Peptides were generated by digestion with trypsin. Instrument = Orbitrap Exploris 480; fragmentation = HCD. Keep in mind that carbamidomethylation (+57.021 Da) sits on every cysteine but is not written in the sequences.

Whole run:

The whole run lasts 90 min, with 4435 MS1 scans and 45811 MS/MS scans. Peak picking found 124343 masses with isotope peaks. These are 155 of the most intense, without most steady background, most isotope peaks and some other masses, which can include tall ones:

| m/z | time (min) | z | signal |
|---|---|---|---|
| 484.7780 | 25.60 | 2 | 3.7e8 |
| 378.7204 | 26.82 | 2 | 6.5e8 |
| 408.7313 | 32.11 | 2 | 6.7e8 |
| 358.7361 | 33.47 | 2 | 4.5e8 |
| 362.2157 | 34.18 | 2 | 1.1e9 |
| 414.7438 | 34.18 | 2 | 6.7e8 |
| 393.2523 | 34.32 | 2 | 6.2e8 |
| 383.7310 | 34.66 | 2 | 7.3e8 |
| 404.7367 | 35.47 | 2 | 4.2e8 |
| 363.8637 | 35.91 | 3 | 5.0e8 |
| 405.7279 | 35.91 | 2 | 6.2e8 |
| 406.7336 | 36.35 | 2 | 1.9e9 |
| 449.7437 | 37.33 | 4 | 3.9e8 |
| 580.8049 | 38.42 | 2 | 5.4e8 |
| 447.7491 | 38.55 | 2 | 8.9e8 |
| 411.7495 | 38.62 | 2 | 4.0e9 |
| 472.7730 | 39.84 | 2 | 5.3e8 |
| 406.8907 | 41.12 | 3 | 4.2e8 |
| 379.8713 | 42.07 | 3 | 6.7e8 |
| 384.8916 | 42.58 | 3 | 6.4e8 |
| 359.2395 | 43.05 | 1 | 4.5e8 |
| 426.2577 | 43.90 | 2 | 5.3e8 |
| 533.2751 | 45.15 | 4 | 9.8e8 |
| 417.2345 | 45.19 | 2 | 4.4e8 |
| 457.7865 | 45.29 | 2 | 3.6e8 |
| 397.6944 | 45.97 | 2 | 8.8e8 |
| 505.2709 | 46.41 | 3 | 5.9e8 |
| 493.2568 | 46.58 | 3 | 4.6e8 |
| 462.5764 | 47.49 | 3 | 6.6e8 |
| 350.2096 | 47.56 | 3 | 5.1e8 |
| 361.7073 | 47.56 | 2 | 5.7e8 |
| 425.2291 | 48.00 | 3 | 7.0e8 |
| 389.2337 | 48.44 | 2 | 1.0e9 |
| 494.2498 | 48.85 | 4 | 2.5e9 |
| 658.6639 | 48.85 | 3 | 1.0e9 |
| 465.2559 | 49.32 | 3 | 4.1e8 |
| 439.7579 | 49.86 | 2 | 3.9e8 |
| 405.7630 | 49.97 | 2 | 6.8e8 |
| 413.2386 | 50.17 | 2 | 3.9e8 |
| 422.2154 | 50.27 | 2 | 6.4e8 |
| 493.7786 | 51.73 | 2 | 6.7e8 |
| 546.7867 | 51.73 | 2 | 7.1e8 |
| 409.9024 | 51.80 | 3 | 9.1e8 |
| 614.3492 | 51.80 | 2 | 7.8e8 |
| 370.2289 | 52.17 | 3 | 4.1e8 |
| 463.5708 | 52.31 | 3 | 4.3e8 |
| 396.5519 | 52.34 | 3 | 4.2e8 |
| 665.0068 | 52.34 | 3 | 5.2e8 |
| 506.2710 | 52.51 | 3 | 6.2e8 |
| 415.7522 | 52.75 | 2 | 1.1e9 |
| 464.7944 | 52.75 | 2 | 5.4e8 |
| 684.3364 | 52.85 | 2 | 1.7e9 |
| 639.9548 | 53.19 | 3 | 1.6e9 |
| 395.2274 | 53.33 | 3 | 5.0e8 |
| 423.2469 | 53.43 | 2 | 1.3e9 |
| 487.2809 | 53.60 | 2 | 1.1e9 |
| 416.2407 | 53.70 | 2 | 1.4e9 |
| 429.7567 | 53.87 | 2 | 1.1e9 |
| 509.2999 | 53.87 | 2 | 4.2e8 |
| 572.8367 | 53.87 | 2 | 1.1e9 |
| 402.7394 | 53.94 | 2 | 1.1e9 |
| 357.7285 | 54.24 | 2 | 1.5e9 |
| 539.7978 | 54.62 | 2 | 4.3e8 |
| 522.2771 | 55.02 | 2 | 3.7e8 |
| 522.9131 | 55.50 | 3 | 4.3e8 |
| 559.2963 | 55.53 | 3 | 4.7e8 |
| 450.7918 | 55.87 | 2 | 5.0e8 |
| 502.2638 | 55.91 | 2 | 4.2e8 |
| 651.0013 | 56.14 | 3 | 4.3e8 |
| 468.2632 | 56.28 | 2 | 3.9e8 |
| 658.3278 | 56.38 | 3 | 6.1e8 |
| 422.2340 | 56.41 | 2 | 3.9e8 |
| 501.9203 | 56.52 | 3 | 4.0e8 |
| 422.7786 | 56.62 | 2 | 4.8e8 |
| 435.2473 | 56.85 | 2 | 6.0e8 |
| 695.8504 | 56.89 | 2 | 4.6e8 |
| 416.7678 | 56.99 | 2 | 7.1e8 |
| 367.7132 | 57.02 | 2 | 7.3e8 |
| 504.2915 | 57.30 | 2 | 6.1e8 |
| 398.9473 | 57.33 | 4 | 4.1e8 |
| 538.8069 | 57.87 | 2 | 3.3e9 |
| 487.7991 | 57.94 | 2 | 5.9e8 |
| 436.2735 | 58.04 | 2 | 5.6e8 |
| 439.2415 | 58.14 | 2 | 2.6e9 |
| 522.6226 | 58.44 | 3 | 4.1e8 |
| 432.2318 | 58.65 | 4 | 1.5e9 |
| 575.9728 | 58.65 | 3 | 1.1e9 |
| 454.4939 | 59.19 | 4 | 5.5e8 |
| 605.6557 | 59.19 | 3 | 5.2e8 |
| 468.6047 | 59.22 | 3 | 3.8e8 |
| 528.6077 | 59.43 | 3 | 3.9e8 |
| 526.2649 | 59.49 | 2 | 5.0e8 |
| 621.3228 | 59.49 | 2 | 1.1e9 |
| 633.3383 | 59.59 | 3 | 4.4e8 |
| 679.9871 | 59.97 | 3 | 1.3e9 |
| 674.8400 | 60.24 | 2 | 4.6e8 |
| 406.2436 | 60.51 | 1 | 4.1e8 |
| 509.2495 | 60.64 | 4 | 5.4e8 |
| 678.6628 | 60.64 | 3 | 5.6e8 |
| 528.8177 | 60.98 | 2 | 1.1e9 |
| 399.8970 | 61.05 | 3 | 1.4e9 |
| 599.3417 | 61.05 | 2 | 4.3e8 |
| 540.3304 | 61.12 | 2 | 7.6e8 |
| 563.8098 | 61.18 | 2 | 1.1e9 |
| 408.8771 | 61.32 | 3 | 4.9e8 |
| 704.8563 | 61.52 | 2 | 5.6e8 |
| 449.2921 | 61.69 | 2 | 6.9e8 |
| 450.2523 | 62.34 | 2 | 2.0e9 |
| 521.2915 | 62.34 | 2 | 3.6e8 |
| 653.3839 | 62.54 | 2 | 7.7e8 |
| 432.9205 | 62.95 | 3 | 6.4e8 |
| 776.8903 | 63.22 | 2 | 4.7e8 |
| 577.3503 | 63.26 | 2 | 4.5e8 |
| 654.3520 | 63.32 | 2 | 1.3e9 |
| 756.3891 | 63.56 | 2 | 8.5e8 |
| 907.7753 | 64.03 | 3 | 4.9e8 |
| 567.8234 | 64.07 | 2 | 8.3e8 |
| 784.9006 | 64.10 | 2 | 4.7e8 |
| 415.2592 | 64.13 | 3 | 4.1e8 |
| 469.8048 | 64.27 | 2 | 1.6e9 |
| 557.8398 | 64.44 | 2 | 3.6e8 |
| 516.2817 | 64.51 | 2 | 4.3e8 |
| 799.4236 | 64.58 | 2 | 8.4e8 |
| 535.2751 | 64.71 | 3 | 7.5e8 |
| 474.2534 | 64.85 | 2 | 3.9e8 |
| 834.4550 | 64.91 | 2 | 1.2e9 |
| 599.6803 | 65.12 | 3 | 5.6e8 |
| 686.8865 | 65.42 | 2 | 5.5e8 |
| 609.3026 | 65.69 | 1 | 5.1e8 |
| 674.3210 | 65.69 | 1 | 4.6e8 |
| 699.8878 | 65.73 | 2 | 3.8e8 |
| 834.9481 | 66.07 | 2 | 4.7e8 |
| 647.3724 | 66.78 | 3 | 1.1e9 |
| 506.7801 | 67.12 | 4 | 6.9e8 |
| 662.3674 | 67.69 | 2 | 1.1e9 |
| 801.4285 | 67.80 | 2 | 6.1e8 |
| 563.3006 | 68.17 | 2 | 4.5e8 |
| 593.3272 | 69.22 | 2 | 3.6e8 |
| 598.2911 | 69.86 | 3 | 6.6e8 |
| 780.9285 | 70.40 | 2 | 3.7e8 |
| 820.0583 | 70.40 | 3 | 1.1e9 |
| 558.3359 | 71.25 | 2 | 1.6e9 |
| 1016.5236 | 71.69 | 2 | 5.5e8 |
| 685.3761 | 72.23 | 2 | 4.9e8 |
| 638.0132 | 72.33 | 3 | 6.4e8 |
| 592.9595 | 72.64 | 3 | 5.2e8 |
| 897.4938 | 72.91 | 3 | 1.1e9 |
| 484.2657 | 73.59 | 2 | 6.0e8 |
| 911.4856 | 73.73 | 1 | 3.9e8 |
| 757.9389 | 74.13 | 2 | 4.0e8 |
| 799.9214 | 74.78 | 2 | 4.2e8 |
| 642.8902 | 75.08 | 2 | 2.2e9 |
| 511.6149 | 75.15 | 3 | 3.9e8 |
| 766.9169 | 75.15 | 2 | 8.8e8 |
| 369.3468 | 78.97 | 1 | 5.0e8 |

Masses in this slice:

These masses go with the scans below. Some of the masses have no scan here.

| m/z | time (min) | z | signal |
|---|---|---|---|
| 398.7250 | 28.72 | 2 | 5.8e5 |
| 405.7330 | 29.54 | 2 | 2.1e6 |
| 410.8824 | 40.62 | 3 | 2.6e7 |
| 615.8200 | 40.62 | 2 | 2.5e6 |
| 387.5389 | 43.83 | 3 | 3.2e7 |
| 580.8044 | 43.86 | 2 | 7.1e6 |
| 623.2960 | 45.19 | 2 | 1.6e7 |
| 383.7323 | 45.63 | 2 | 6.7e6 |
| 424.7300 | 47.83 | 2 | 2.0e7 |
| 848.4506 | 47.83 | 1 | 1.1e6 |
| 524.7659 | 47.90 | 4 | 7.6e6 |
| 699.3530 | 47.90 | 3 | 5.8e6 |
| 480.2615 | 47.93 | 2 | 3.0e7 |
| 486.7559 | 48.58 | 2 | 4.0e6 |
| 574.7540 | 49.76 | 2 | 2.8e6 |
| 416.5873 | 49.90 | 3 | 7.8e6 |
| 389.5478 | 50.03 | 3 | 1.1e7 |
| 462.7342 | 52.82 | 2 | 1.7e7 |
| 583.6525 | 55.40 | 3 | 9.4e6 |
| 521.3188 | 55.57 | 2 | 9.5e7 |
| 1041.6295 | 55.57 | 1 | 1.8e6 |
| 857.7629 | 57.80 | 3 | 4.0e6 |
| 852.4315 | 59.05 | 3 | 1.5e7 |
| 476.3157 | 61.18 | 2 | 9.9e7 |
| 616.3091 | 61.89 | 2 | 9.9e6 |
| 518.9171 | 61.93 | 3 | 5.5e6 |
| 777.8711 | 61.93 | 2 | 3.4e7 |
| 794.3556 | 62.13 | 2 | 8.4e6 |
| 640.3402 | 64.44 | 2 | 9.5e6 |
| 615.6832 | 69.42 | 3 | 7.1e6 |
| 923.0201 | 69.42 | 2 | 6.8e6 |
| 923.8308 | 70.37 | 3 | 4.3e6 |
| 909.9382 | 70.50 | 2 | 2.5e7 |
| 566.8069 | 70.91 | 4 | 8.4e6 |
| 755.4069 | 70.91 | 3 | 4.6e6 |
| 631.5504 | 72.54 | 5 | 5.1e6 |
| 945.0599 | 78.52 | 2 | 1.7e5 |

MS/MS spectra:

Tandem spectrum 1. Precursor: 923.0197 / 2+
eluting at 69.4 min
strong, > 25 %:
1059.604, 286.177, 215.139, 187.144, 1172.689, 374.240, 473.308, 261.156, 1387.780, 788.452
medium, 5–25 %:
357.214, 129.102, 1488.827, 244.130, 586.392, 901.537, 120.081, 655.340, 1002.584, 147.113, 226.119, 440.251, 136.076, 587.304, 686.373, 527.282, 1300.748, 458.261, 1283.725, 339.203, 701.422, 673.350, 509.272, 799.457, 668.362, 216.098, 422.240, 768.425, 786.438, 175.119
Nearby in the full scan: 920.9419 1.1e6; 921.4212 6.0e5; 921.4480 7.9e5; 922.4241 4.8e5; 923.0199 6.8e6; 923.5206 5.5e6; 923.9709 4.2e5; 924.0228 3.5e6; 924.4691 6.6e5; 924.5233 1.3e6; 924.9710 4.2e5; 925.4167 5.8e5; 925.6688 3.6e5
Hits:
1) TLAATSQIGTLSDIVLNK [almost certain]
Peak labels: y10 (1059.604) | b3 (286.177) | b2 (215.139) | a2 (187.144) | y11 (1172.689) | y3 (374.240) | y4 (473.308) | y2 (261.156) | y13 (1387.780) | y7 (788.452) | b4 (357.214) | y1-H2O (129.102) | y14 (1488.827) | y2-NH3 (244.130) | y5 (586.392) | y8 (901.537) | b7-H2O (655.340) | y9 (1002.584) | y1 (147.113) | b5-H2O (440.251) | b6-H2O (527.282) | y12 (1300.748) | b5 (458.261) | y12-NH3 (1283.725) | b4-H2O (339.203) | y6 (701.422) | b7 (673.350) | SQ internal (216.098) | b8-H2O (768.425) | b8 (786.438)

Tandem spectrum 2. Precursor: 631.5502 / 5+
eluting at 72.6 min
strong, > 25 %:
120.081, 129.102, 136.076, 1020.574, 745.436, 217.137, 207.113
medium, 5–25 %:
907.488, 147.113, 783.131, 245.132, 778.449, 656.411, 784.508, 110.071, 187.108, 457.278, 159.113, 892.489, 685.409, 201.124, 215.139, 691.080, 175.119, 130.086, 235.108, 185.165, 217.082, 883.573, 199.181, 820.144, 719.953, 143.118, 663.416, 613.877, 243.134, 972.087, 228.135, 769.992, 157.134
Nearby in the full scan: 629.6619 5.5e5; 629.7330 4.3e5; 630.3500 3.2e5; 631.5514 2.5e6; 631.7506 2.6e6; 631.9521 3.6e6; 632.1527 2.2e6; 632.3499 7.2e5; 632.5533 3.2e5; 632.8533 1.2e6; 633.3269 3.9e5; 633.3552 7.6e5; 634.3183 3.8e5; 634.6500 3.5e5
Hits:
1) VSFSEEQLYQNYKVLVETLVKAKPAAAK [highly likely]
Peak labels: imm. F (120.081) | y1-H2O (129.102) | imm. Y (136.076) | y20(3+) (745.436) | SF-CO internal (207.113) | y1 (147.113) | y21(3+) (783.131) | y7 (656.411) | y8 (784.508) | b2 (187.108) | y5 (457.278) | a2 (159.113) | y2-NH3 (201.124) | TL internal (215.139) | y19(3+) (691.080) | y1-NH3 (130.086) | SF internal (235.108) | SE internal (217.082) | y9 (883.573) | y14(2+) (719.953) | y13(2+) (663.416) | y12(2+) (613.877) | y18(2+) (972.087)

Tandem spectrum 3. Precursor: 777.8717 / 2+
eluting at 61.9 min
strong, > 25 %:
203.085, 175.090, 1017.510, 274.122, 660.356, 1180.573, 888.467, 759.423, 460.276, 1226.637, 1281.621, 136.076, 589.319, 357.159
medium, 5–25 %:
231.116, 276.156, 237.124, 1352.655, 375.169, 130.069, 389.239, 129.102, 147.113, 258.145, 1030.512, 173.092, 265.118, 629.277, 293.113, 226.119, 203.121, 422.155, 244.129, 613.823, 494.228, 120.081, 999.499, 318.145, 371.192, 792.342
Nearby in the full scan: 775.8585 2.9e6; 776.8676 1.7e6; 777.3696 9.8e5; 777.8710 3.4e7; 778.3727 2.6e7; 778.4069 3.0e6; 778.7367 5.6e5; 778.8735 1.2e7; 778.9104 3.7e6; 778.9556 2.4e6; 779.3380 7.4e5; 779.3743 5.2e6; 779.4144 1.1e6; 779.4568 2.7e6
Hits:
1) MAATYEEVAEAIEK [almost certain]
Peak labels: b2 (203.085) | a2 (175.090) | y9 (1017.510) | b3 (274.122) | y6 (660.356) | y10 (1180.573) | y8 (888.467) | y7 (759.423) | y4 (460.276) | y11 (1281.621) | imm. Y (136.076) | y5 (589.319) | b4-H2O (357.159) | y2 (276.156) | TY-CO internal (237.124) | y12 (1352.655) | b4 (375.169) | y3 (389.239) | y1-H2O (129.102) | y1 (147.113) | y2-H2O (258.145) | AT internal (173.092) | TY internal (265.118) | YE internal (293.113) | AAT-H2O internal (226.119) | YEE internal (422.155) | AAT internal (244.129) | y9-H2O (999.499) | VAEA internal (371.192)

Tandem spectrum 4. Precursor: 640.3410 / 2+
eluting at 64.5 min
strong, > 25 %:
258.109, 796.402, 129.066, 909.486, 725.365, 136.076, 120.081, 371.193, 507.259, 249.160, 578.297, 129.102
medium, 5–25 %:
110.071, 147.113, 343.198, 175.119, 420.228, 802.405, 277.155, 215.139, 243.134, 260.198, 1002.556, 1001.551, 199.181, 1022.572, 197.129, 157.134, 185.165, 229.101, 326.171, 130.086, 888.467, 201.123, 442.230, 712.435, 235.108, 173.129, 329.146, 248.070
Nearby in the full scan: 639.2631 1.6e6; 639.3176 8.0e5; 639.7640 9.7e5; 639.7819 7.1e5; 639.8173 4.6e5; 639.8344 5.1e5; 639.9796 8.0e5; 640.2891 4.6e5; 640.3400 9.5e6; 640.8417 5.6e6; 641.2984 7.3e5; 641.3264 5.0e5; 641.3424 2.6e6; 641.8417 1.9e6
Hits:
1) GAEIIAFASCIK [almost certain]
Peak labels: b3 (258.109) | y7 (796.402) | b2 (129.066) | y8 (909.486) | y6 (725.365) | imm. F (120.081) | b4 (371.193) | y4 (507.259) | y5 (578.297) | y1-H2O (129.102) | y1 (147.113) | a4 (343.198) | y3 (420.228) | EI-CO internal (215.139) | EI internal (243.134) | y2 (260.198) | y9 (1022.572) | y1-NH3 (130.086) | SC internal (248.070)

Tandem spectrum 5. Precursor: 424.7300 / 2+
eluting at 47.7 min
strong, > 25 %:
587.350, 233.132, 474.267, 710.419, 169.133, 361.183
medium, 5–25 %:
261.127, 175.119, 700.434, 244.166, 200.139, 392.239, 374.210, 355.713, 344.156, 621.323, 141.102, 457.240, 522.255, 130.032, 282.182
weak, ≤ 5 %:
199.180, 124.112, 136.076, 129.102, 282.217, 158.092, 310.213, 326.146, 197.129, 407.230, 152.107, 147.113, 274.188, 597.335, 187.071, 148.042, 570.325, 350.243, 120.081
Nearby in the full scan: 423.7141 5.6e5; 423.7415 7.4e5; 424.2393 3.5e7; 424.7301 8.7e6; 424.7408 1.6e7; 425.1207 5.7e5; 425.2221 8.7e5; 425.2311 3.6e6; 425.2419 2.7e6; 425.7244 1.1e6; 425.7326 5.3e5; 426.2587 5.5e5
Hits:
1) NLVDYPK [highly likely]
Peak labels: y2 (244.166) | a2 (200.139) | y5 (621.323) | y4 (522.255) | imm. Y (136.076) | y1-H2O (129.102) | y3 (407.230) | y1 (147.113)
Likely interfering peptide: M[+15.9949]IIIGER/2 at m/z 424.24, with y1 (175.119) | b2 (261.127) | y3 (361.183) | b3 (374.210) | y4 (474.267) | y5 (587.350) | y6 (700.434)

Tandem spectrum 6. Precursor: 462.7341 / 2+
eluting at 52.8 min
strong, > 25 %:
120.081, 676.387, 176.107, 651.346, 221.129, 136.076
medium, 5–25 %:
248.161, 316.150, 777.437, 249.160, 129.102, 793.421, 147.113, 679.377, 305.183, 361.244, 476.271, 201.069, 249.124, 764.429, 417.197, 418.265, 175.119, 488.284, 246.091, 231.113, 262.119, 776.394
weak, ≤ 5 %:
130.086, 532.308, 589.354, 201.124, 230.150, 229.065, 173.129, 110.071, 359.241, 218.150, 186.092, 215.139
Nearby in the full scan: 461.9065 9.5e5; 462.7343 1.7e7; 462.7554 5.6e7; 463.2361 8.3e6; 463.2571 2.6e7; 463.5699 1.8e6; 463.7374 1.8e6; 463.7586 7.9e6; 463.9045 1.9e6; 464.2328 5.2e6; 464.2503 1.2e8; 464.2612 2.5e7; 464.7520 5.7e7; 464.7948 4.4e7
Hits:
1) MNFNLSAK [almost certain]
Peak labels: imm. F (120.081) | y1-H2O (129.102) | y7 (793.421) | y1 (147.113) | y6 (679.377) | y3 (305.183) | y4 (418.265) | b2 (246.091) | y7-NH3 (776.394) | y1-NH3 (130.086) | y5 (532.308) | y2-NH3 (201.124) | b2-NH3 (229.065) | y2 (218.150)

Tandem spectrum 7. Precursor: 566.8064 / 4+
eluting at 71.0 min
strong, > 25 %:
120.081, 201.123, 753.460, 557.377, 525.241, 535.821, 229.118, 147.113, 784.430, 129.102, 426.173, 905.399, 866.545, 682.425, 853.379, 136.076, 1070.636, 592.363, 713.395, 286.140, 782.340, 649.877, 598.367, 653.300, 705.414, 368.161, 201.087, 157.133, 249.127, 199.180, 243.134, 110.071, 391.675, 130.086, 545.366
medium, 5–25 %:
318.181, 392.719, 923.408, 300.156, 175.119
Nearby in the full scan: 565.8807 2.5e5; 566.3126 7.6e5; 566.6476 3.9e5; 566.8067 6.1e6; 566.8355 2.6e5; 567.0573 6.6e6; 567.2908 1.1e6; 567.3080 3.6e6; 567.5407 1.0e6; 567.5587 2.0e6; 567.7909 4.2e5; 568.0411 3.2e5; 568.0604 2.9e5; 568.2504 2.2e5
Hits:
1) SSHNVQEALDLGFIAHLATIK [almost certain]
Peak labels: imm. F (120.081) | LD-CO internal (201.123) | y7 (753.460) | b5 (525.241) | y10(2+) (535.821) | LD internal (229.118) | y1 (147.113) | y1-H2O (129.102) | b4 (426.173) | y8 (866.545) | y6 (682.425) | b8 (853.379) | y10 (1070.636) | y11(2+) (592.363) | DLG internal (286.140) | b7 (782.340) | y12(2+) (649.877) | b6 (653.300) | EA internal (201.087) | imm. H (110.071) | b7(2+) (391.675) | y1-NH3 (130.086) | y5 (545.366) | LGF internal (318.181) | ALD internal (300.156)

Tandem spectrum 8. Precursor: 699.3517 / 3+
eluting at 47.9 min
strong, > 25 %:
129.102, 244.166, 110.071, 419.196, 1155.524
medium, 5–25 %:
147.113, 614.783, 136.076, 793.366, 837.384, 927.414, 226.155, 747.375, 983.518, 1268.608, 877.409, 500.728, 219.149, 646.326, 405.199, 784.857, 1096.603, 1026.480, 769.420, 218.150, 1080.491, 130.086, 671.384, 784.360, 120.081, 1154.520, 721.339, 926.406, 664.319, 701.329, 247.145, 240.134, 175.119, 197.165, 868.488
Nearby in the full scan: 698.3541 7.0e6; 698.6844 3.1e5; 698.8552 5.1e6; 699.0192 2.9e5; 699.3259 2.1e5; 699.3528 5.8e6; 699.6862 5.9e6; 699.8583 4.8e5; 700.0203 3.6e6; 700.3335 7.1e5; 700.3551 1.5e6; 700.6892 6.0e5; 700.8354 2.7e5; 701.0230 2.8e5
Hits:
1) KQEEGGAHYLDVNSGPAVPK [almost certain]
Peak labels: y1-H2O (129.102) | y2 (244.166) | imm. H (110.071) | b8(2+) (419.196) | y1 (147.113) | b11(2+) (614.783) | imm. Y (136.076) | b15(2+) (793.366) | b8 (837.384) | y2-H2O (226.155) | y10 (983.518) | b17(2+) (877.409) | b9(2+) (500.728) | b15-NH3(2+) (784.857) | y11 (1096.603) | y8 (769.420) | y1-NH3 (130.086) | b15-H2O(2+) (784.360) | b2-H2O(2+) (120.081) | b13(2+) (721.339) | b12(2+) (664.319) | b2-NH3 (240.134) | y9 (868.488)

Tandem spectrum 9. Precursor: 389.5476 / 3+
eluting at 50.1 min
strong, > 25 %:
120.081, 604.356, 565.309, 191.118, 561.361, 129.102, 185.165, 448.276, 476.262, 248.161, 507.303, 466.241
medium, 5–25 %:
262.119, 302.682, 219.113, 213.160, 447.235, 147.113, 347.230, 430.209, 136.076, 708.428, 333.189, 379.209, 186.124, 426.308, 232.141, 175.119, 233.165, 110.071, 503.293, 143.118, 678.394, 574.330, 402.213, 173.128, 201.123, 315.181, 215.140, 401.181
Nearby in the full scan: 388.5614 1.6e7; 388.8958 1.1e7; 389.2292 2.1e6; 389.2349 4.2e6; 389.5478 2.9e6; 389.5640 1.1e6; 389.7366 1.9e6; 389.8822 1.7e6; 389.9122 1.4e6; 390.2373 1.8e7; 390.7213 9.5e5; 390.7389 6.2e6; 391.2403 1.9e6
Hits: no reliable match

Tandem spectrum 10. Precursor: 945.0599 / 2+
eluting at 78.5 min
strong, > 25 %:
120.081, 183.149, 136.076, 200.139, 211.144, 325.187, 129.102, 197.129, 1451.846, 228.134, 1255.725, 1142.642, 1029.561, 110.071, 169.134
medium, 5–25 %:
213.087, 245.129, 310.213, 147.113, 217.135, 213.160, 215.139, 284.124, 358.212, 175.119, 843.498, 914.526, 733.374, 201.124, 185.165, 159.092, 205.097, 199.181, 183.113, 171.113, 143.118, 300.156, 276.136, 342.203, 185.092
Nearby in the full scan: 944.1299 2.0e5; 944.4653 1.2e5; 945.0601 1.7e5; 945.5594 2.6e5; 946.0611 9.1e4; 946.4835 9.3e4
Hits:
1) NLPLPVILDADALNVLAK [almost certain]
Peak labels: a2 (200.139) | b3 (325.187) | y1-H2O (129.102) | y14 (1451.846) | b2 (228.134) | y12 (1255.725) | y11 (1142.642) | y10 (1029.561) | LPV internal (310.213) | y1 (147.113) | y8 (843.498) | y9 (914.526) | y2-NH3 (201.124) | LDA internal (300.156) | ILD internal (342.203)

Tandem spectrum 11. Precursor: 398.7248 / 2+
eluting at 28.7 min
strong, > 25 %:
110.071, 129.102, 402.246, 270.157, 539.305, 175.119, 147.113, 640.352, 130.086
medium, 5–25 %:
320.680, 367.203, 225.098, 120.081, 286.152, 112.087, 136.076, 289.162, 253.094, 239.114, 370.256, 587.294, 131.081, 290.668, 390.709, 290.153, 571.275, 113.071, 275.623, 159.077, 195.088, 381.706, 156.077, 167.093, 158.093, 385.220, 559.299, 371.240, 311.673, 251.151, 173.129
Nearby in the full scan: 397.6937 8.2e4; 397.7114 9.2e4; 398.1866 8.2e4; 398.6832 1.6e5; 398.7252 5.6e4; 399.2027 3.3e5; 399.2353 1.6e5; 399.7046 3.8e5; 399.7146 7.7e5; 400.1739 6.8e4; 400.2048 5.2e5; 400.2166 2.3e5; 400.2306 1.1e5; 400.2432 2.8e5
Hits: unknown

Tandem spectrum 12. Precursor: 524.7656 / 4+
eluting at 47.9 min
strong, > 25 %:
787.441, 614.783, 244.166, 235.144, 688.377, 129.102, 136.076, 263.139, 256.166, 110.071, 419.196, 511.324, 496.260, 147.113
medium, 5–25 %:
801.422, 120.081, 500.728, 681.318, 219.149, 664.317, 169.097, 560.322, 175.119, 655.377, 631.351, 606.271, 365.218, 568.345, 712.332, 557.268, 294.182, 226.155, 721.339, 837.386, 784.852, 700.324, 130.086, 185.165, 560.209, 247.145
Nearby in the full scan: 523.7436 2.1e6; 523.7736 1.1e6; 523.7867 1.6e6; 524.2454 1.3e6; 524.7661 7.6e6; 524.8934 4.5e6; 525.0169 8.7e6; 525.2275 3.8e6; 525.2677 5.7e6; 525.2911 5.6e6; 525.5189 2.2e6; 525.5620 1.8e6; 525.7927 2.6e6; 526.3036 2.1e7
The same neutral mass as scan 8, at another charge and at about the same time. Recurring here: scan 8's b8, b8(2+), b9(2+), b11(2+), b12(2+), b13(2+), y1 and y2.
Hits:
1) KQEEGGAHYLDVNSGPAVPK [almost certain]
Peak labels: b11(2+) (614.783) | y2 (244.166) | y1-H2O (129.102) | imm. Y (136.076) | y5(2+) (256.166) | imm. H (110.071) | b8(2+) (419.196) | y5 (511.324) | y1 (147.113) | b2-H2O(2+) (120.081) | b9(2+) (500.728) | b12(2+) (664.317) | PA internal (169.097) | y7 (655.377) | b11-NH3(2+) (606.271) | PAVP internal (365.218) | y6 (568.345) | b13-H2O(2+) (712.332) | b10(2+) (557.268) | y2-H2O (226.155) | b13(2+) (721.339) | b8 (837.386) | b15-NH3(2+) (784.852) | b7 (700.324) | y1-NH3 (130.086)

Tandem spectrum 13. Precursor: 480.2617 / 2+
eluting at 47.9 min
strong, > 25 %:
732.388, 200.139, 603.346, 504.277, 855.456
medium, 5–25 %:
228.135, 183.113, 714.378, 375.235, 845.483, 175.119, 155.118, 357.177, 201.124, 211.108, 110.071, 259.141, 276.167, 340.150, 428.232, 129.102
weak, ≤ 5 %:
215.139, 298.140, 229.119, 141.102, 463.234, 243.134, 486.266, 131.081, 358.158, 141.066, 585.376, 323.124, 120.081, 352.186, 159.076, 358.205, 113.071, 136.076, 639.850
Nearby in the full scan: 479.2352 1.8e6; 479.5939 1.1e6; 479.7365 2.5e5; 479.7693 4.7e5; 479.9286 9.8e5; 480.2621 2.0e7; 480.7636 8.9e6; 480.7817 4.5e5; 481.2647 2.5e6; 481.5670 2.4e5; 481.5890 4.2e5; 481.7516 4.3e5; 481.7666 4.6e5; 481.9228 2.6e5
Hits:
1) NLEVEVTR [almost certain]
Peak labels: y6 (732.388) | a2 (200.139) | y5 (603.346) | y4 (504.277) | b2 (228.135) | VT-H2O internal (183.113) | y6-H2O (714.378) | y3 (375.235) | y1 (175.119) | b3 (357.177) | VT internal (201.124) | b2-NH3 (211.108) | y2-NH3 (259.141) | y2 (276.167) | b3-NH3 (340.150) | LE-CO internal (215.139) | EV internal (229.119) | LE internal (243.134) | y4-H2O (486.266) | y3-NH3 (358.205)

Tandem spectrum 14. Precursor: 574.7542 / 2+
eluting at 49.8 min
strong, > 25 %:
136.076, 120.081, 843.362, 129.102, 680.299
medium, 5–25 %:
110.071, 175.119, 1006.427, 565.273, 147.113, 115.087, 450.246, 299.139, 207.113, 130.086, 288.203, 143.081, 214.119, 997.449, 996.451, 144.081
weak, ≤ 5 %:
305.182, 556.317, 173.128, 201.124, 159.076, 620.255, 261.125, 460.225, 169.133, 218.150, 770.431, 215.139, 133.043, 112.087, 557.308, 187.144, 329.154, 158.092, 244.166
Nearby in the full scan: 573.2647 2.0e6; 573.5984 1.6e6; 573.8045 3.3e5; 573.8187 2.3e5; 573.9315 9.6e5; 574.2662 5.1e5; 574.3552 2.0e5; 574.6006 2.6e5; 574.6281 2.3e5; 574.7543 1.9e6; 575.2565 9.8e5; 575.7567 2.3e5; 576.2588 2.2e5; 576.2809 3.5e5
Hits:
1) AAYYDDFQR [almost certain]
Peak labels: imm. Y (136.076) | imm. F (120.081) | y6 (843.362) | y5 (680.299) | y1 (175.119) | y7 (1006.427) | y4 (565.273) | a2 (115.087) | y3 (450.246) | b2 (143.081) | imm. R-NH3 (112.087) | y1-NH3 (158.092)

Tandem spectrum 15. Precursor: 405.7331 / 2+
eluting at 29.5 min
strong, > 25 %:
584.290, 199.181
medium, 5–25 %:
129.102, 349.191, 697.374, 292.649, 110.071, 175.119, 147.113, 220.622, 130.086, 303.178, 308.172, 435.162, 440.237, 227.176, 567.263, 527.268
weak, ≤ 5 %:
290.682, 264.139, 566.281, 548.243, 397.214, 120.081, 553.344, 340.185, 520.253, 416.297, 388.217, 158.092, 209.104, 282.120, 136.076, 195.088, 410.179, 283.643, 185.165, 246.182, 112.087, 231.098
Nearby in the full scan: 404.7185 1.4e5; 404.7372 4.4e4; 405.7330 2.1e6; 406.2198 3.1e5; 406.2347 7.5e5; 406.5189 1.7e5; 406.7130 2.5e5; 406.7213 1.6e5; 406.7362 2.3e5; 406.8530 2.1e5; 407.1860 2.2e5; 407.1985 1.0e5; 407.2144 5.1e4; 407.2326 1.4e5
Hits:
1) LIGSHGAR [almost certain]
Peak labels: y6 (584.290) | a2 (199.181) | y7(2+) (349.191) | y7 (697.374) | y6(2+) (292.649) | imm. H (110.071) | y1 (175.119) | y4(2+) (220.622) | y3 (303.178) | y4 (440.237) | b2 (227.176) | y6-NH3 (567.263) | y5 (527.268) | y5(2+) (264.139) | y6-H2O (566.281) | y7-H2O(2+) (340.185) | y1-NH3 (158.092) | GSH internal (282.120) | HG internal (195.088) | y6-H2O(2+) (283.643) | imm. R-NH3 (112.087)

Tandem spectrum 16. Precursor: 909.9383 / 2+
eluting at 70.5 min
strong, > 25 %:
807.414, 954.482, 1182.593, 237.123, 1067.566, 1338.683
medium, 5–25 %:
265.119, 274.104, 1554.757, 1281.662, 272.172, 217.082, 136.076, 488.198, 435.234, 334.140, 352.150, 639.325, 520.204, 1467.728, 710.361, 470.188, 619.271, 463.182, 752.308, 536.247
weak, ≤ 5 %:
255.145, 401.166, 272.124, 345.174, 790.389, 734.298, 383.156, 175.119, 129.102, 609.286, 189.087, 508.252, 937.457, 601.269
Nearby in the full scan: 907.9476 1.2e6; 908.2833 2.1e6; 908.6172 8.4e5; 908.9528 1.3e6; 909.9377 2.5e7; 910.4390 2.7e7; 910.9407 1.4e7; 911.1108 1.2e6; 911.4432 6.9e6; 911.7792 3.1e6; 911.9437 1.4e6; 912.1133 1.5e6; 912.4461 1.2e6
Hits:
1) TYSEGVDIFPAGFYPR [almost certain]
Peak labels: y7 (807.414) | y8 (954.482) | y10 (1182.593) | a2 (237.123) | y9 (1067.566) | y12 (1338.683) | b2 (265.119) | SEG internal (274.104) | y14 (1554.757) | y11 (1281.662) | y2 (272.172) | SE internal (217.082) | imm. Y (136.076) | y3 (435.234) | b3-H2O (334.140) | b3 (352.150) | y5 (639.325) | b5-H2O (520.204) | y13 (1467.728) | y6 (710.361) | b6-H2O (619.271) | b4-H2O (463.182) | b7 (752.308) | PAGFY internal (536.247) | y2-NH3 (255.145) | EGVD internal (401.166) | GVD internal (272.124) | y7-NH3 (790.389) | b7-H2O (734.298) | y1 (175.119) | SE-CO internal (189.087) | y8-NH3 (937.457)

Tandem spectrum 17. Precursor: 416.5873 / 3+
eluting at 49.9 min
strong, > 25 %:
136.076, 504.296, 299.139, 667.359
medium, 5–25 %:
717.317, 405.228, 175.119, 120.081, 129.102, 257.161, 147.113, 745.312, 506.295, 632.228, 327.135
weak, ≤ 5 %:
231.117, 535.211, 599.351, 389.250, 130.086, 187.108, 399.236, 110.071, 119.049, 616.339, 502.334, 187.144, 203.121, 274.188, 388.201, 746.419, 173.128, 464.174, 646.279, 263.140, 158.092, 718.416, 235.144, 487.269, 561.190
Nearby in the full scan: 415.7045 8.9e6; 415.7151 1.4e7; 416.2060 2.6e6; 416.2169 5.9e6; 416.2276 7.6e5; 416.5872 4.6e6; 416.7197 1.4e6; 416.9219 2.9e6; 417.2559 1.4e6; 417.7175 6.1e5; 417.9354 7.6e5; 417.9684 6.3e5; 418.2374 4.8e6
Hits:
1) LRELSFLNKK [highly likely]
Peak labels: imm. F (120.081) | y1-H2O (129.102) | y1 (147.113) | b5 (599.351) | y3 (389.250) | y1-NH3 (130.086) | b3 (399.236) | y4 (502.334) | b6 (746.419)

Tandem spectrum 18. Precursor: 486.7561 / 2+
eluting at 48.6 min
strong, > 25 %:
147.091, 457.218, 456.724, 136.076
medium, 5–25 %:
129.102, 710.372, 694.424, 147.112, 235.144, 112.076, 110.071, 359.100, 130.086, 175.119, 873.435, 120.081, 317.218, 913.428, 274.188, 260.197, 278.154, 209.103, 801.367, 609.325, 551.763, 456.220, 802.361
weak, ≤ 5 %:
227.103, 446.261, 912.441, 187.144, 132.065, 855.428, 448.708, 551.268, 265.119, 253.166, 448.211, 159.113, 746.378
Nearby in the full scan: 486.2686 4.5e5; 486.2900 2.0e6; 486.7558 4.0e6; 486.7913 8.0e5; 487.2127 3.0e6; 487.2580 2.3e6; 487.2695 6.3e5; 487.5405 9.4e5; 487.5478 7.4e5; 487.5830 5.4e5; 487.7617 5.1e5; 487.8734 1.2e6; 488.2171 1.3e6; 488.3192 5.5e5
Hits:
1) VYTYEGLK [almost certain]
Peak labels: imm. Y (136.076) | y1-H2O (129.102) | y6 (710.372) | y1 (147.112) | a2 (235.144) | y1-NH3 (130.086) | y7 (873.435) | y3 (317.218) | y2 (260.197) | y5 (609.325) | y4 (446.261) | y7-H2O (855.428)

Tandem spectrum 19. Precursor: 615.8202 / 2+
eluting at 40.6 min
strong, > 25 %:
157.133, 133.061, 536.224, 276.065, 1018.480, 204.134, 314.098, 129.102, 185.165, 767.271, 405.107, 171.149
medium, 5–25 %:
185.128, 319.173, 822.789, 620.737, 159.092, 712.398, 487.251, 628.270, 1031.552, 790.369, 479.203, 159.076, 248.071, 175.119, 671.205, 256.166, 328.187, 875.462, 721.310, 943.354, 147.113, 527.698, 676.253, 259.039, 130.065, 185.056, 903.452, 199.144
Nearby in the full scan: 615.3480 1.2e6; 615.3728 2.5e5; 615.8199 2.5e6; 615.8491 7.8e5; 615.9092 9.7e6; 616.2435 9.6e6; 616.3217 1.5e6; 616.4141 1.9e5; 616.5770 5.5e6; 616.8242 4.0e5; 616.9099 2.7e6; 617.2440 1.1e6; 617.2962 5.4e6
Hits:
1) VIDINEEDRK [highly likely]
Peak labels: y8 (1018.480) | y1-H2O (129.102) | a2 (185.165) | y6 (790.369) | b3 (328.187) | y1 (147.113) | y7 (903.452)

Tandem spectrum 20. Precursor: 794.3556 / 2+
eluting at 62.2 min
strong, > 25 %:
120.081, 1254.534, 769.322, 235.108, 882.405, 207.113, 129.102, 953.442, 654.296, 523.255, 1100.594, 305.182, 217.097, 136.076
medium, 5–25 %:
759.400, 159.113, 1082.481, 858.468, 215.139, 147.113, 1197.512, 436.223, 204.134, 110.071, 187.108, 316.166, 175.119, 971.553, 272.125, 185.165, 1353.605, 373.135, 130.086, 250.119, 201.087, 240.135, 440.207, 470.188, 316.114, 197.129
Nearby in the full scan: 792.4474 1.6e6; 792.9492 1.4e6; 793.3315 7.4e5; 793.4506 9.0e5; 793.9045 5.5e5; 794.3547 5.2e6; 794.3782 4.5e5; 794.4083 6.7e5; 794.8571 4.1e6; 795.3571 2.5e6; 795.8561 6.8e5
Hits:
1) FSVGDEALDMSMTGK [almost certain]
Peak labels: imm. F (120.081) | y12 (1254.534) | y7 (769.322) | b2 (235.108) | y8 (882.405) | a2 (207.113) | y1-H2O (129.102) | y9 (953.442) | y6 (654.296) | y5 (523.255) | y3 (305.182) | b2-H2O (217.097) | y10 (1082.481) | y1 (147.113) | y11 (1197.512) | y4 (436.223) | y2 (204.134) | y2-NH3 (187.108) | b3-H2O (316.166) | VGD internal (272.125) | y13 (1353.605) | GDEA internal (373.135) | y1-NH3 (130.086) | EA internal (201.087) | DEA internal (316.114)

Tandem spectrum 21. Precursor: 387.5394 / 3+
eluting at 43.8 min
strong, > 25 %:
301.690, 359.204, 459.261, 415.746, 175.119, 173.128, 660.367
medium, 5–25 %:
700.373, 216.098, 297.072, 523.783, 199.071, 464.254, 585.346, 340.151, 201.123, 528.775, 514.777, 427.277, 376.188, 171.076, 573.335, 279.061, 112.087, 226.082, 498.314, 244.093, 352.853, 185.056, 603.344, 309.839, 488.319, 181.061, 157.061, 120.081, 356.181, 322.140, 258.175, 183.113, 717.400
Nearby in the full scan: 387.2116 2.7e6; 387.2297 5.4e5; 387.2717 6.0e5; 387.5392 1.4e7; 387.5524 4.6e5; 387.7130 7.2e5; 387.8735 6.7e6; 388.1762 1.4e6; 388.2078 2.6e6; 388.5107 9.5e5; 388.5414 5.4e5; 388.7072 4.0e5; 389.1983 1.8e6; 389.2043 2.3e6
Hits:
1) NESLDSALRR [almost certain]
Peak labels: y5(2+) (301.690) | y6(2+) (359.204) | y8(2+) (459.261) | y7(2+) (415.746) | y1 (175.119) | SL-CO internal (173.128) | y6-NH3 (700.373) | a2 (216.098) | y9(2+) (523.783) | y5-NH3 (585.346) | SL internal (201.123) | y9-H2O(2+) (514.777) | y3-NH3 (427.277) | imm. R-NH3 (112.087) | b2-H2O (226.082) | y4-NH3 (498.314) | b2 (244.093) | y4(2+) (258.175) | SL-H2O internal (183.113) | y6 (717.400)

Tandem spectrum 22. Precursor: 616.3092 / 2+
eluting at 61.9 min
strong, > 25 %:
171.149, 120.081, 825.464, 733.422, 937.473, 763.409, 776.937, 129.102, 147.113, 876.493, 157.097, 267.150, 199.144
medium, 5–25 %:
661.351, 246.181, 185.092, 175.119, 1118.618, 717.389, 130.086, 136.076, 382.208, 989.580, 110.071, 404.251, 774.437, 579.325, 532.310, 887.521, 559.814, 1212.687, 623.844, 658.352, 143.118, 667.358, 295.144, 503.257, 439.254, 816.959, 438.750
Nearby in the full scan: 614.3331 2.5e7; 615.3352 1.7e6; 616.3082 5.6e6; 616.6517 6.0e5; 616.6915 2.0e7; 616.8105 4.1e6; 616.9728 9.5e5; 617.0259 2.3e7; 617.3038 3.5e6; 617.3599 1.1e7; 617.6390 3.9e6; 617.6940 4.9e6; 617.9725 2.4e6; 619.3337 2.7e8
Hits:
1) FFGYTINVDR [highly likely]
Peak labels: imm. F (120.081) | y8 (937.473) | a2 (267.150) | y1 (175.119) | y6 (717.389) | imm. Y (136.076) | b2 (295.144) | y4 (503.257)
Likely interfering peptide: VVPSPRPLDIIEQSAVK/3 at m/z 616.69, with y1 (147.113) | b2 (199.144) | y2 (246.181) | y4 (404.251) | y5 (532.310) | y6 (661.351) | y7 (774.437) | y8 (887.521) | y11 (1212.687)

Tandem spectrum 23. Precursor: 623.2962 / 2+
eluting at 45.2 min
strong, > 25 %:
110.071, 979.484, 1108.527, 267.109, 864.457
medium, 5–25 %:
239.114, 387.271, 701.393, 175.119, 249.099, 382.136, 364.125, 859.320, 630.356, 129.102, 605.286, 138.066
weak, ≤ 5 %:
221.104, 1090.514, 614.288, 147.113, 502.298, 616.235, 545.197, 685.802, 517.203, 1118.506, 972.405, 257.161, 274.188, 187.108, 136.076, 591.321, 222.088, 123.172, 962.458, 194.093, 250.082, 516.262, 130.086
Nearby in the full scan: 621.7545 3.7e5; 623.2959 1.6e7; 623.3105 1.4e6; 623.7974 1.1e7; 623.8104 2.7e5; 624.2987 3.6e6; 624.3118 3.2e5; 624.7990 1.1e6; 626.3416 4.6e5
Hits:
1) HEDYAQDIVR [almost certain]
Peak labels: imm. H (110.071) | y8 (979.484) | y9 (1108.527) | b2 (267.109) | y7 (864.457) | a2 (239.114) | y3 (387.271) | y6 (701.393) | y1 (175.119) | b2-H2O (249.099) | b3 (382.136) | b3-H2O (364.125) | b7 (859.320) | y5 (630.356) | y9-H2O (1090.514) | prec-H2O(2+) (614.288) | y4 (502.298) | b5 (616.235) | b4 (545.197) | a4 (517.203) | b8 (972.405) | y2-NH3 (257.161) | y2 (274.188) | imm. Y (136.076) | y8-NH3 (962.458)

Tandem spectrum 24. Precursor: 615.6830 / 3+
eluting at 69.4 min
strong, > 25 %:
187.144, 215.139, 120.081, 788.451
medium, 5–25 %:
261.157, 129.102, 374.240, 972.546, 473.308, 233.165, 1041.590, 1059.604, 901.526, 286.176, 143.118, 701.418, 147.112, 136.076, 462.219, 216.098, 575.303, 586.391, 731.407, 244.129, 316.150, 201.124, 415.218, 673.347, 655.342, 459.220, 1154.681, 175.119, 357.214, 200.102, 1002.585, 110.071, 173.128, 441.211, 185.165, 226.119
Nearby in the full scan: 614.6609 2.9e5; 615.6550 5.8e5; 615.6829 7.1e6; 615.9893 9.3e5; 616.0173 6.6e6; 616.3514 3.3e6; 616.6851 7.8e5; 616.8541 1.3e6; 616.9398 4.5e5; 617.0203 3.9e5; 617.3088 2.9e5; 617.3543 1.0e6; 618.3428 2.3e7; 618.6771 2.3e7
Same neutral mass as scan 1, in a different charge state and at about the same time. The peaks in common include that scan's y2, y3, y4, y5, y6, y7, y9 and y10.
Hits:
1) TLAATSQIGTLSDIVLNK [almost certain]
Peak labels: a2 (187.144) | b2 (215.139) | y7 (788.451) | y2 (261.157) | y1-H2O (129.102) | y3 (374.240) | y4 (473.308) | y10-H2O (1041.590) | y10 (1059.604) | b3 (286.176) | y6 (701.418) | y1 (147.112) | SQ internal (216.098) | y5 (586.391) | y2-NH3 (244.129) | LSD internal (316.150) | LS internal (201.124) | SDIV internal (415.218) | b7 (673.347) | b7-H2O (655.342) | y11-H2O (1154.681) | b4 (357.214) | y9 (1002.585) | LS-CO internal (173.128)

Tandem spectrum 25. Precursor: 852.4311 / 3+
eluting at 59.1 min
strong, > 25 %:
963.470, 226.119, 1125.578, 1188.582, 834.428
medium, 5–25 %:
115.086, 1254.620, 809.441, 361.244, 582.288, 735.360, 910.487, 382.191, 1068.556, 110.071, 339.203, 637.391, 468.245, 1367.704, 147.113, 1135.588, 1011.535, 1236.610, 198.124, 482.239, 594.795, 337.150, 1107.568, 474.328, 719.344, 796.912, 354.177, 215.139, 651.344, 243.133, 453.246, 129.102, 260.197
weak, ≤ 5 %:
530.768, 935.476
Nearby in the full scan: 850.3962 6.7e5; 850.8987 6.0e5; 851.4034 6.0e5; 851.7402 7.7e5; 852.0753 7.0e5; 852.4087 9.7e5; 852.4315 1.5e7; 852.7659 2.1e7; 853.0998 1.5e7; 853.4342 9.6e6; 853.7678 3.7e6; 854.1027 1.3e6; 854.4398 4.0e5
Hits:
1) MLHPQQVEPQLEGGTTGDYITIK [almost certain]
Peak labels: b8 (963.470) | PQ internal (226.119) | y11 (1125.578) | b10 (1188.582) | b7 (834.428) | y12 (1254.620) | y7 (809.441) | y3 (361.244) | PQQVE internal (582.288) | b6 (735.360) | y8 (910.487) | b3 (382.191) | y10 (1068.556) | imm. H (110.071) | PQL internal (339.203) | y5 (637.391) | EPQL internal (468.245) | y13 (1367.704) | y1 (147.113) | y9 (1011.535) | y12-H2O (1236.610) | PQ-CO internal (198.124) | b8(2+) (482.239) | b10(2+) (594.795) | y11-H2O (1107.568) | y4 (474.328) | y15(2+) (796.912) | PQQ internal (354.177) | IT internal (215.139) | LE internal (243.133) | PQQV internal (453.246) | y1-H2O (129.102) | y2 (260.197) | b9(2+) (530.768) | a8 (935.476)

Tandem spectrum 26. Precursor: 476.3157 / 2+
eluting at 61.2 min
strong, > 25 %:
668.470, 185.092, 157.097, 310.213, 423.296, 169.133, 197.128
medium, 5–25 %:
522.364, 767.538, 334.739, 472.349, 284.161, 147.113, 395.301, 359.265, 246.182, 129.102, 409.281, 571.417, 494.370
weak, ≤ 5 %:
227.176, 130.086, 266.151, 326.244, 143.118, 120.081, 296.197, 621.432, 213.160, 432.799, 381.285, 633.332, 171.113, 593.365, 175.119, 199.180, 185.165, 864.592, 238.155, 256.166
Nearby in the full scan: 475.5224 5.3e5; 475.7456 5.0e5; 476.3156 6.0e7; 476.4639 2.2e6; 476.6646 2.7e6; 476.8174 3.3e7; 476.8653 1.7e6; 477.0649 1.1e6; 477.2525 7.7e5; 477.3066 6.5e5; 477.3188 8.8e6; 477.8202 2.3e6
Hits:
1) SPVPVLLVK [almost certain]
Peak labels: y6 (668.470) | b2 (185.092) | a2 (157.097) | PVL internal (310.213) | PVLL internal (423.296) | PV-CO internal (169.133) | PV internal (197.128) | PVLLV internal (522.364) | y7 (767.538) | y6(2+) (334.739) | y4 (472.349) | b3 (284.161) | y1 (147.113) | y3 (359.265) | y2 (246.182) | y1-H2O (129.102) | VPVL internal (409.281) | y5 (571.417) | LL internal (227.176) | y1-NH3 (130.086) | b3-H2O (266.151) | VLL internal (326.244) | VPV internal (296.197) | VL internal (213.160) | y8(2+) (432.799) | b6 (593.365) | LL-CO internal (199.180) | VL-CO internal (185.165) | y8 (864.592) | a3 (256.166)

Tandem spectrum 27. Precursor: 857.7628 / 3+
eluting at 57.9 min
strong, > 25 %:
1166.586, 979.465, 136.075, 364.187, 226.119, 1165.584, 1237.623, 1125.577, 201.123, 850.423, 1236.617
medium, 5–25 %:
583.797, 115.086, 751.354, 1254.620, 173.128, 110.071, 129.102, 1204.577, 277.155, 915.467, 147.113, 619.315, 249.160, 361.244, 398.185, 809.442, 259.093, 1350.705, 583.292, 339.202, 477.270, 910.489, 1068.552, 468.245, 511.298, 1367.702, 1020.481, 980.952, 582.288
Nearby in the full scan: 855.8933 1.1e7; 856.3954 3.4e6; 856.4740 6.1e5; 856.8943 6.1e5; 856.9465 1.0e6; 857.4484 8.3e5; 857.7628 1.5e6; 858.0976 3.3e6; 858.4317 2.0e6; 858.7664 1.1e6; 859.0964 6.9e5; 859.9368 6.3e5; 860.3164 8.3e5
Compared with scan 25, this peptide measures about 16.00 Da heavier. Shared peaks include that scan's y1, y3, y7, y8, y10, y11, y12 and y13. Moved by the same mass: that scan's b3 to 398.185, b6 to 751.354, b7 to 850.423, b8 to 979.465, b10 to 1204.577.
Hits:
1) M[+15.9949]LHPQQVEPQLEGGTTGDYITIK [almost certain]
Peak labels: b8 (979.465) | imm. Y (136.075) | PQ internal (226.119) | y11 (1125.577) | b7 (850.423) | y12-H2O (1236.617) | b6 (751.354) | y12 (1254.620) | imm. H (110.071) | y1-H2O (129.102) | b10 (1204.577) | YI internal (277.155) | b8-CH4SO (915.467) | y1 (147.113) | YI-CO internal (249.160) | y3 (361.244) | b3 (398.185) | y7 (809.442) | PQL internal (339.202) | y8 (910.489) | y10 (1068.552) | EPQL internal (468.245) | y13 (1367.702) | PQQVE internal (582.288)

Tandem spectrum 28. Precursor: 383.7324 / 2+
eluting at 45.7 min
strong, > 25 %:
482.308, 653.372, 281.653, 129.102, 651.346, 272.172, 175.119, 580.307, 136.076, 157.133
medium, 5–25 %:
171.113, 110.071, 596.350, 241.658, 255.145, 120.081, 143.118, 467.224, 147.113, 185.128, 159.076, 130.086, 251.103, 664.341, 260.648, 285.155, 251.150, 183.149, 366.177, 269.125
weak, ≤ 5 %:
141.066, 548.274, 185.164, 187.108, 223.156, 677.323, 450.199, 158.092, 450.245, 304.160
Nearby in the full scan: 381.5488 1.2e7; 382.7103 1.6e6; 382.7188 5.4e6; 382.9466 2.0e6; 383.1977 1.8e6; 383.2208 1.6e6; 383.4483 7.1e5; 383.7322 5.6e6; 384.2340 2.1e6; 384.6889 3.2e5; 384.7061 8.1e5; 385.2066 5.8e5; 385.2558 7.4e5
Hits:
1) LGNPLPR [more likely than not]
Peak labels: y4 (482.308) | y6 (653.372) | y2 (272.172) | y1 (175.119) | b2 (171.113) | y5 (596.350) | y4(2+) (241.658) | y2-NH3 (255.145) | a2 (143.118) | b3 (285.155) | GNP internal (269.125) | y1-NH3 (158.092)

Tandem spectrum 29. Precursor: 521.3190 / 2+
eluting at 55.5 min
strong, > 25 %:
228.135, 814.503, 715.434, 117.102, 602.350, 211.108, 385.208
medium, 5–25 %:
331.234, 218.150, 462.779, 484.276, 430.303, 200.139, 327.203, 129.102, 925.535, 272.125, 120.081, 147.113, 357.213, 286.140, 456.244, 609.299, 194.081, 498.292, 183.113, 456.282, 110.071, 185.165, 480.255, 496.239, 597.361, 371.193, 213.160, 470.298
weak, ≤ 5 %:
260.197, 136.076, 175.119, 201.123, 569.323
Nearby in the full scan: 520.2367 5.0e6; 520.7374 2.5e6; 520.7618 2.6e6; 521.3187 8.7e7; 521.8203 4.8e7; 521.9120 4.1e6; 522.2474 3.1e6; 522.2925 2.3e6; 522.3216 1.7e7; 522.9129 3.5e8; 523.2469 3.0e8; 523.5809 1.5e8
Hits:
1) VQVIGDVIAK [almost certain]
Peak labels: b2 (228.135) | y8 (814.503) | y7 (715.434) | y6 (602.350) | b2-NH3 (211.108) | VIGD internal (385.208) | y3 (331.234) | y2 (218.150) | y9-H2O(2+) (462.779) | y4 (430.303) | a2 (200.139) | b3 (327.203) | y1-H2O (129.102) | y9-NH3 (925.535) | GDV internal (272.125) | y1 (147.113) | IGD internal (286.140) | VI-CO internal (185.165) | VI internal (213.160) | y2-NH3 (201.123)

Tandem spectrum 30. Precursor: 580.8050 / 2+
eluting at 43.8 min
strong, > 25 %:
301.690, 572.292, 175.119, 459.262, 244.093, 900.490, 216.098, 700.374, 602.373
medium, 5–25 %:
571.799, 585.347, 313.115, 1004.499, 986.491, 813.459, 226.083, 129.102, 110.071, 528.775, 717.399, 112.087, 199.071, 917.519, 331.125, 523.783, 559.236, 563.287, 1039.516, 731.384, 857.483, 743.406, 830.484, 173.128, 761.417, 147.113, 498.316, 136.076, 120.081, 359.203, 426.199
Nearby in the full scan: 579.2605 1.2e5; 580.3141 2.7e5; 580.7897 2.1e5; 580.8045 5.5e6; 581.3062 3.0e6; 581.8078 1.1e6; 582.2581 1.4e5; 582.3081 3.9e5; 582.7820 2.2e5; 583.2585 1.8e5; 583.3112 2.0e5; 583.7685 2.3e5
Same neutral mass as scan 21, in a different charge state and at about the same time. The peaks in common include that scan's b2, y1, y5(2+), y6, y6(2+), y8(2+) and y9(2+).
Hits:
1) NESLDSALRR [almost certain]
Peak labels: y5(2+) (301.690) | prec-NH3(2+) (572.292) | y1 (175.119) | y8(2+) (459.262) | b2 (244.093) | y8-NH3 (900.490) | a2 (216.098) | y6-NH3 (700.374) | y5 (602.373) | prec-H2O(2+) (571.799) | y5-NH3 (585.347) | b3-H2O (313.115) | b9 (986.491) | y7-NH3 (813.459) | b2-H2O (226.083) | y6 (717.399) | imm. R-NH3 (112.087) | y8 (917.519) | b3 (331.125) | y9(2+) (523.783) | b5 (559.236) | y7 (830.484) | y4-NH3 (498.316) | y6(2+) (359.203) | b4-H2O (426.199)

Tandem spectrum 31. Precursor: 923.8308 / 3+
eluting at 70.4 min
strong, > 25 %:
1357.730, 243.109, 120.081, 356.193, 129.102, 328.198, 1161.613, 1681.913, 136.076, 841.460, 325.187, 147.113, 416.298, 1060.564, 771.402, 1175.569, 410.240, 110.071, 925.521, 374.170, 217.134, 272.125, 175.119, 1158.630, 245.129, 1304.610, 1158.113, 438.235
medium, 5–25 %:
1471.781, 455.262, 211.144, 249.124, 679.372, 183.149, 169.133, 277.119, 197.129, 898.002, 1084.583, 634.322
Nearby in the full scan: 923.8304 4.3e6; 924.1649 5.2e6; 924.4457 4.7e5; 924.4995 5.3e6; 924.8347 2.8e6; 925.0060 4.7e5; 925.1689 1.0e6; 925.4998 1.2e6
Hits:
1) AGNLVFTSGQLPLNPVTGELETDIRK [highly likely]
Peak labels: y12 (1357.730) | b3 (243.109) | imm. F (120.081) | b4 (356.193) | y1-H2O (129.102) | a4 (328.198) | y10 (1161.613) | y15 (1681.913) | y15(2+) (841.460) | PLN internal (325.187) | y1 (147.113) | y3 (416.298) | y9 (1060.564) | TSGQ internal (374.170) | y21(2+) (1158.113) | b5-NH3 (438.235) | y13 (1471.781) | b5 (455.262) | LP internal (211.144) | FT internal (249.124) | y12(2+) (679.372) | LP-CO internal (183.149) | PV-CO internal (169.133) | PV internal (197.129) | y16(2+) (898.002) | y20(2+) (1084.583)

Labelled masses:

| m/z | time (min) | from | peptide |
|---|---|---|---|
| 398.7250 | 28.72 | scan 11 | not assigned |
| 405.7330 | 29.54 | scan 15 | LIGSHGAR |
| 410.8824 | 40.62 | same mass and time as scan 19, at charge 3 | VIDINEEDRK |
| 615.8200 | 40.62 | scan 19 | VIDINEEDRK |
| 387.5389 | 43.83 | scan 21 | NESLDSALRR |
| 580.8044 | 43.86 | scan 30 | NESLDSALRR |
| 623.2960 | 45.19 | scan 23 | HEDYAQDIVR |
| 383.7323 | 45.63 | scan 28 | LGNPLPR (uncertain) |
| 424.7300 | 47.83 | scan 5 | NLVDYPK |
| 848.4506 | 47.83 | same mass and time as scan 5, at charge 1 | NLVDYPK |
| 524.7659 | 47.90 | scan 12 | KQEEGGAHYLDVNSGPAVPK |
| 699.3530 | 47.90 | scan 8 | KQEEGGAHYLDVNSGPAVPK |
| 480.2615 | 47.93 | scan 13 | NLEVEVTR |
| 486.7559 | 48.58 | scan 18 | VYTYEGLK |
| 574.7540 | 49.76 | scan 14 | AAYYDDFQR |
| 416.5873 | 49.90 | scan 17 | LRELSFLNKK |
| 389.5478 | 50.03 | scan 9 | not assigned |
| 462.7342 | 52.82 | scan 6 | MNFNLSAK |
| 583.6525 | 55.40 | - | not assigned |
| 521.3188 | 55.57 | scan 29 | VQVIGDVIAK |
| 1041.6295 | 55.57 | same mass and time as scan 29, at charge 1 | VQVIGDVIAK |
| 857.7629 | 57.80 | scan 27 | M[+15.9949]LHPQQVEPQLEGGTTGDYITIK |
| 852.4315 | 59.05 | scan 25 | MLHPQQVEPQLEGGTTGDYITIK |
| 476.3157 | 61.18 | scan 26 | SPVPVLLVK |
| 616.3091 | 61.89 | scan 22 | FFGYTINVDR |
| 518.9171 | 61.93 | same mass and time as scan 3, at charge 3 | MAATYEEVAEAIEK |
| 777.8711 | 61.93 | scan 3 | MAATYEEVAEAIEK |
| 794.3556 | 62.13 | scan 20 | FSVGDEALDMSMTGK |
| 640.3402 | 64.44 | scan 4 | GAEIIAFASCIK |
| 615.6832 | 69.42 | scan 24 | TLAATSQIGTLSDIVLNK |
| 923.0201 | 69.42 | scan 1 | TLAATSQIGTLSDIVLNK |
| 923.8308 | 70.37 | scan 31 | AGNLVFTSGQLPLNPVTGELETDIRK |
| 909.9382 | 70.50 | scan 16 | TYSEGVDIFPAGFYPR |
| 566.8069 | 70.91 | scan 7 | SSHNVQEALDLGFIAHLATIK |
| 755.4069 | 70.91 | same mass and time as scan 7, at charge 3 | SSHNVQEALDLGFIAHLATIK |
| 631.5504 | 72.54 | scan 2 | VSFSEEQLYQNYKVLVETLVKAKPAAAK |
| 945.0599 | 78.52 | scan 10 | NLPLPVILDADALNVLAK |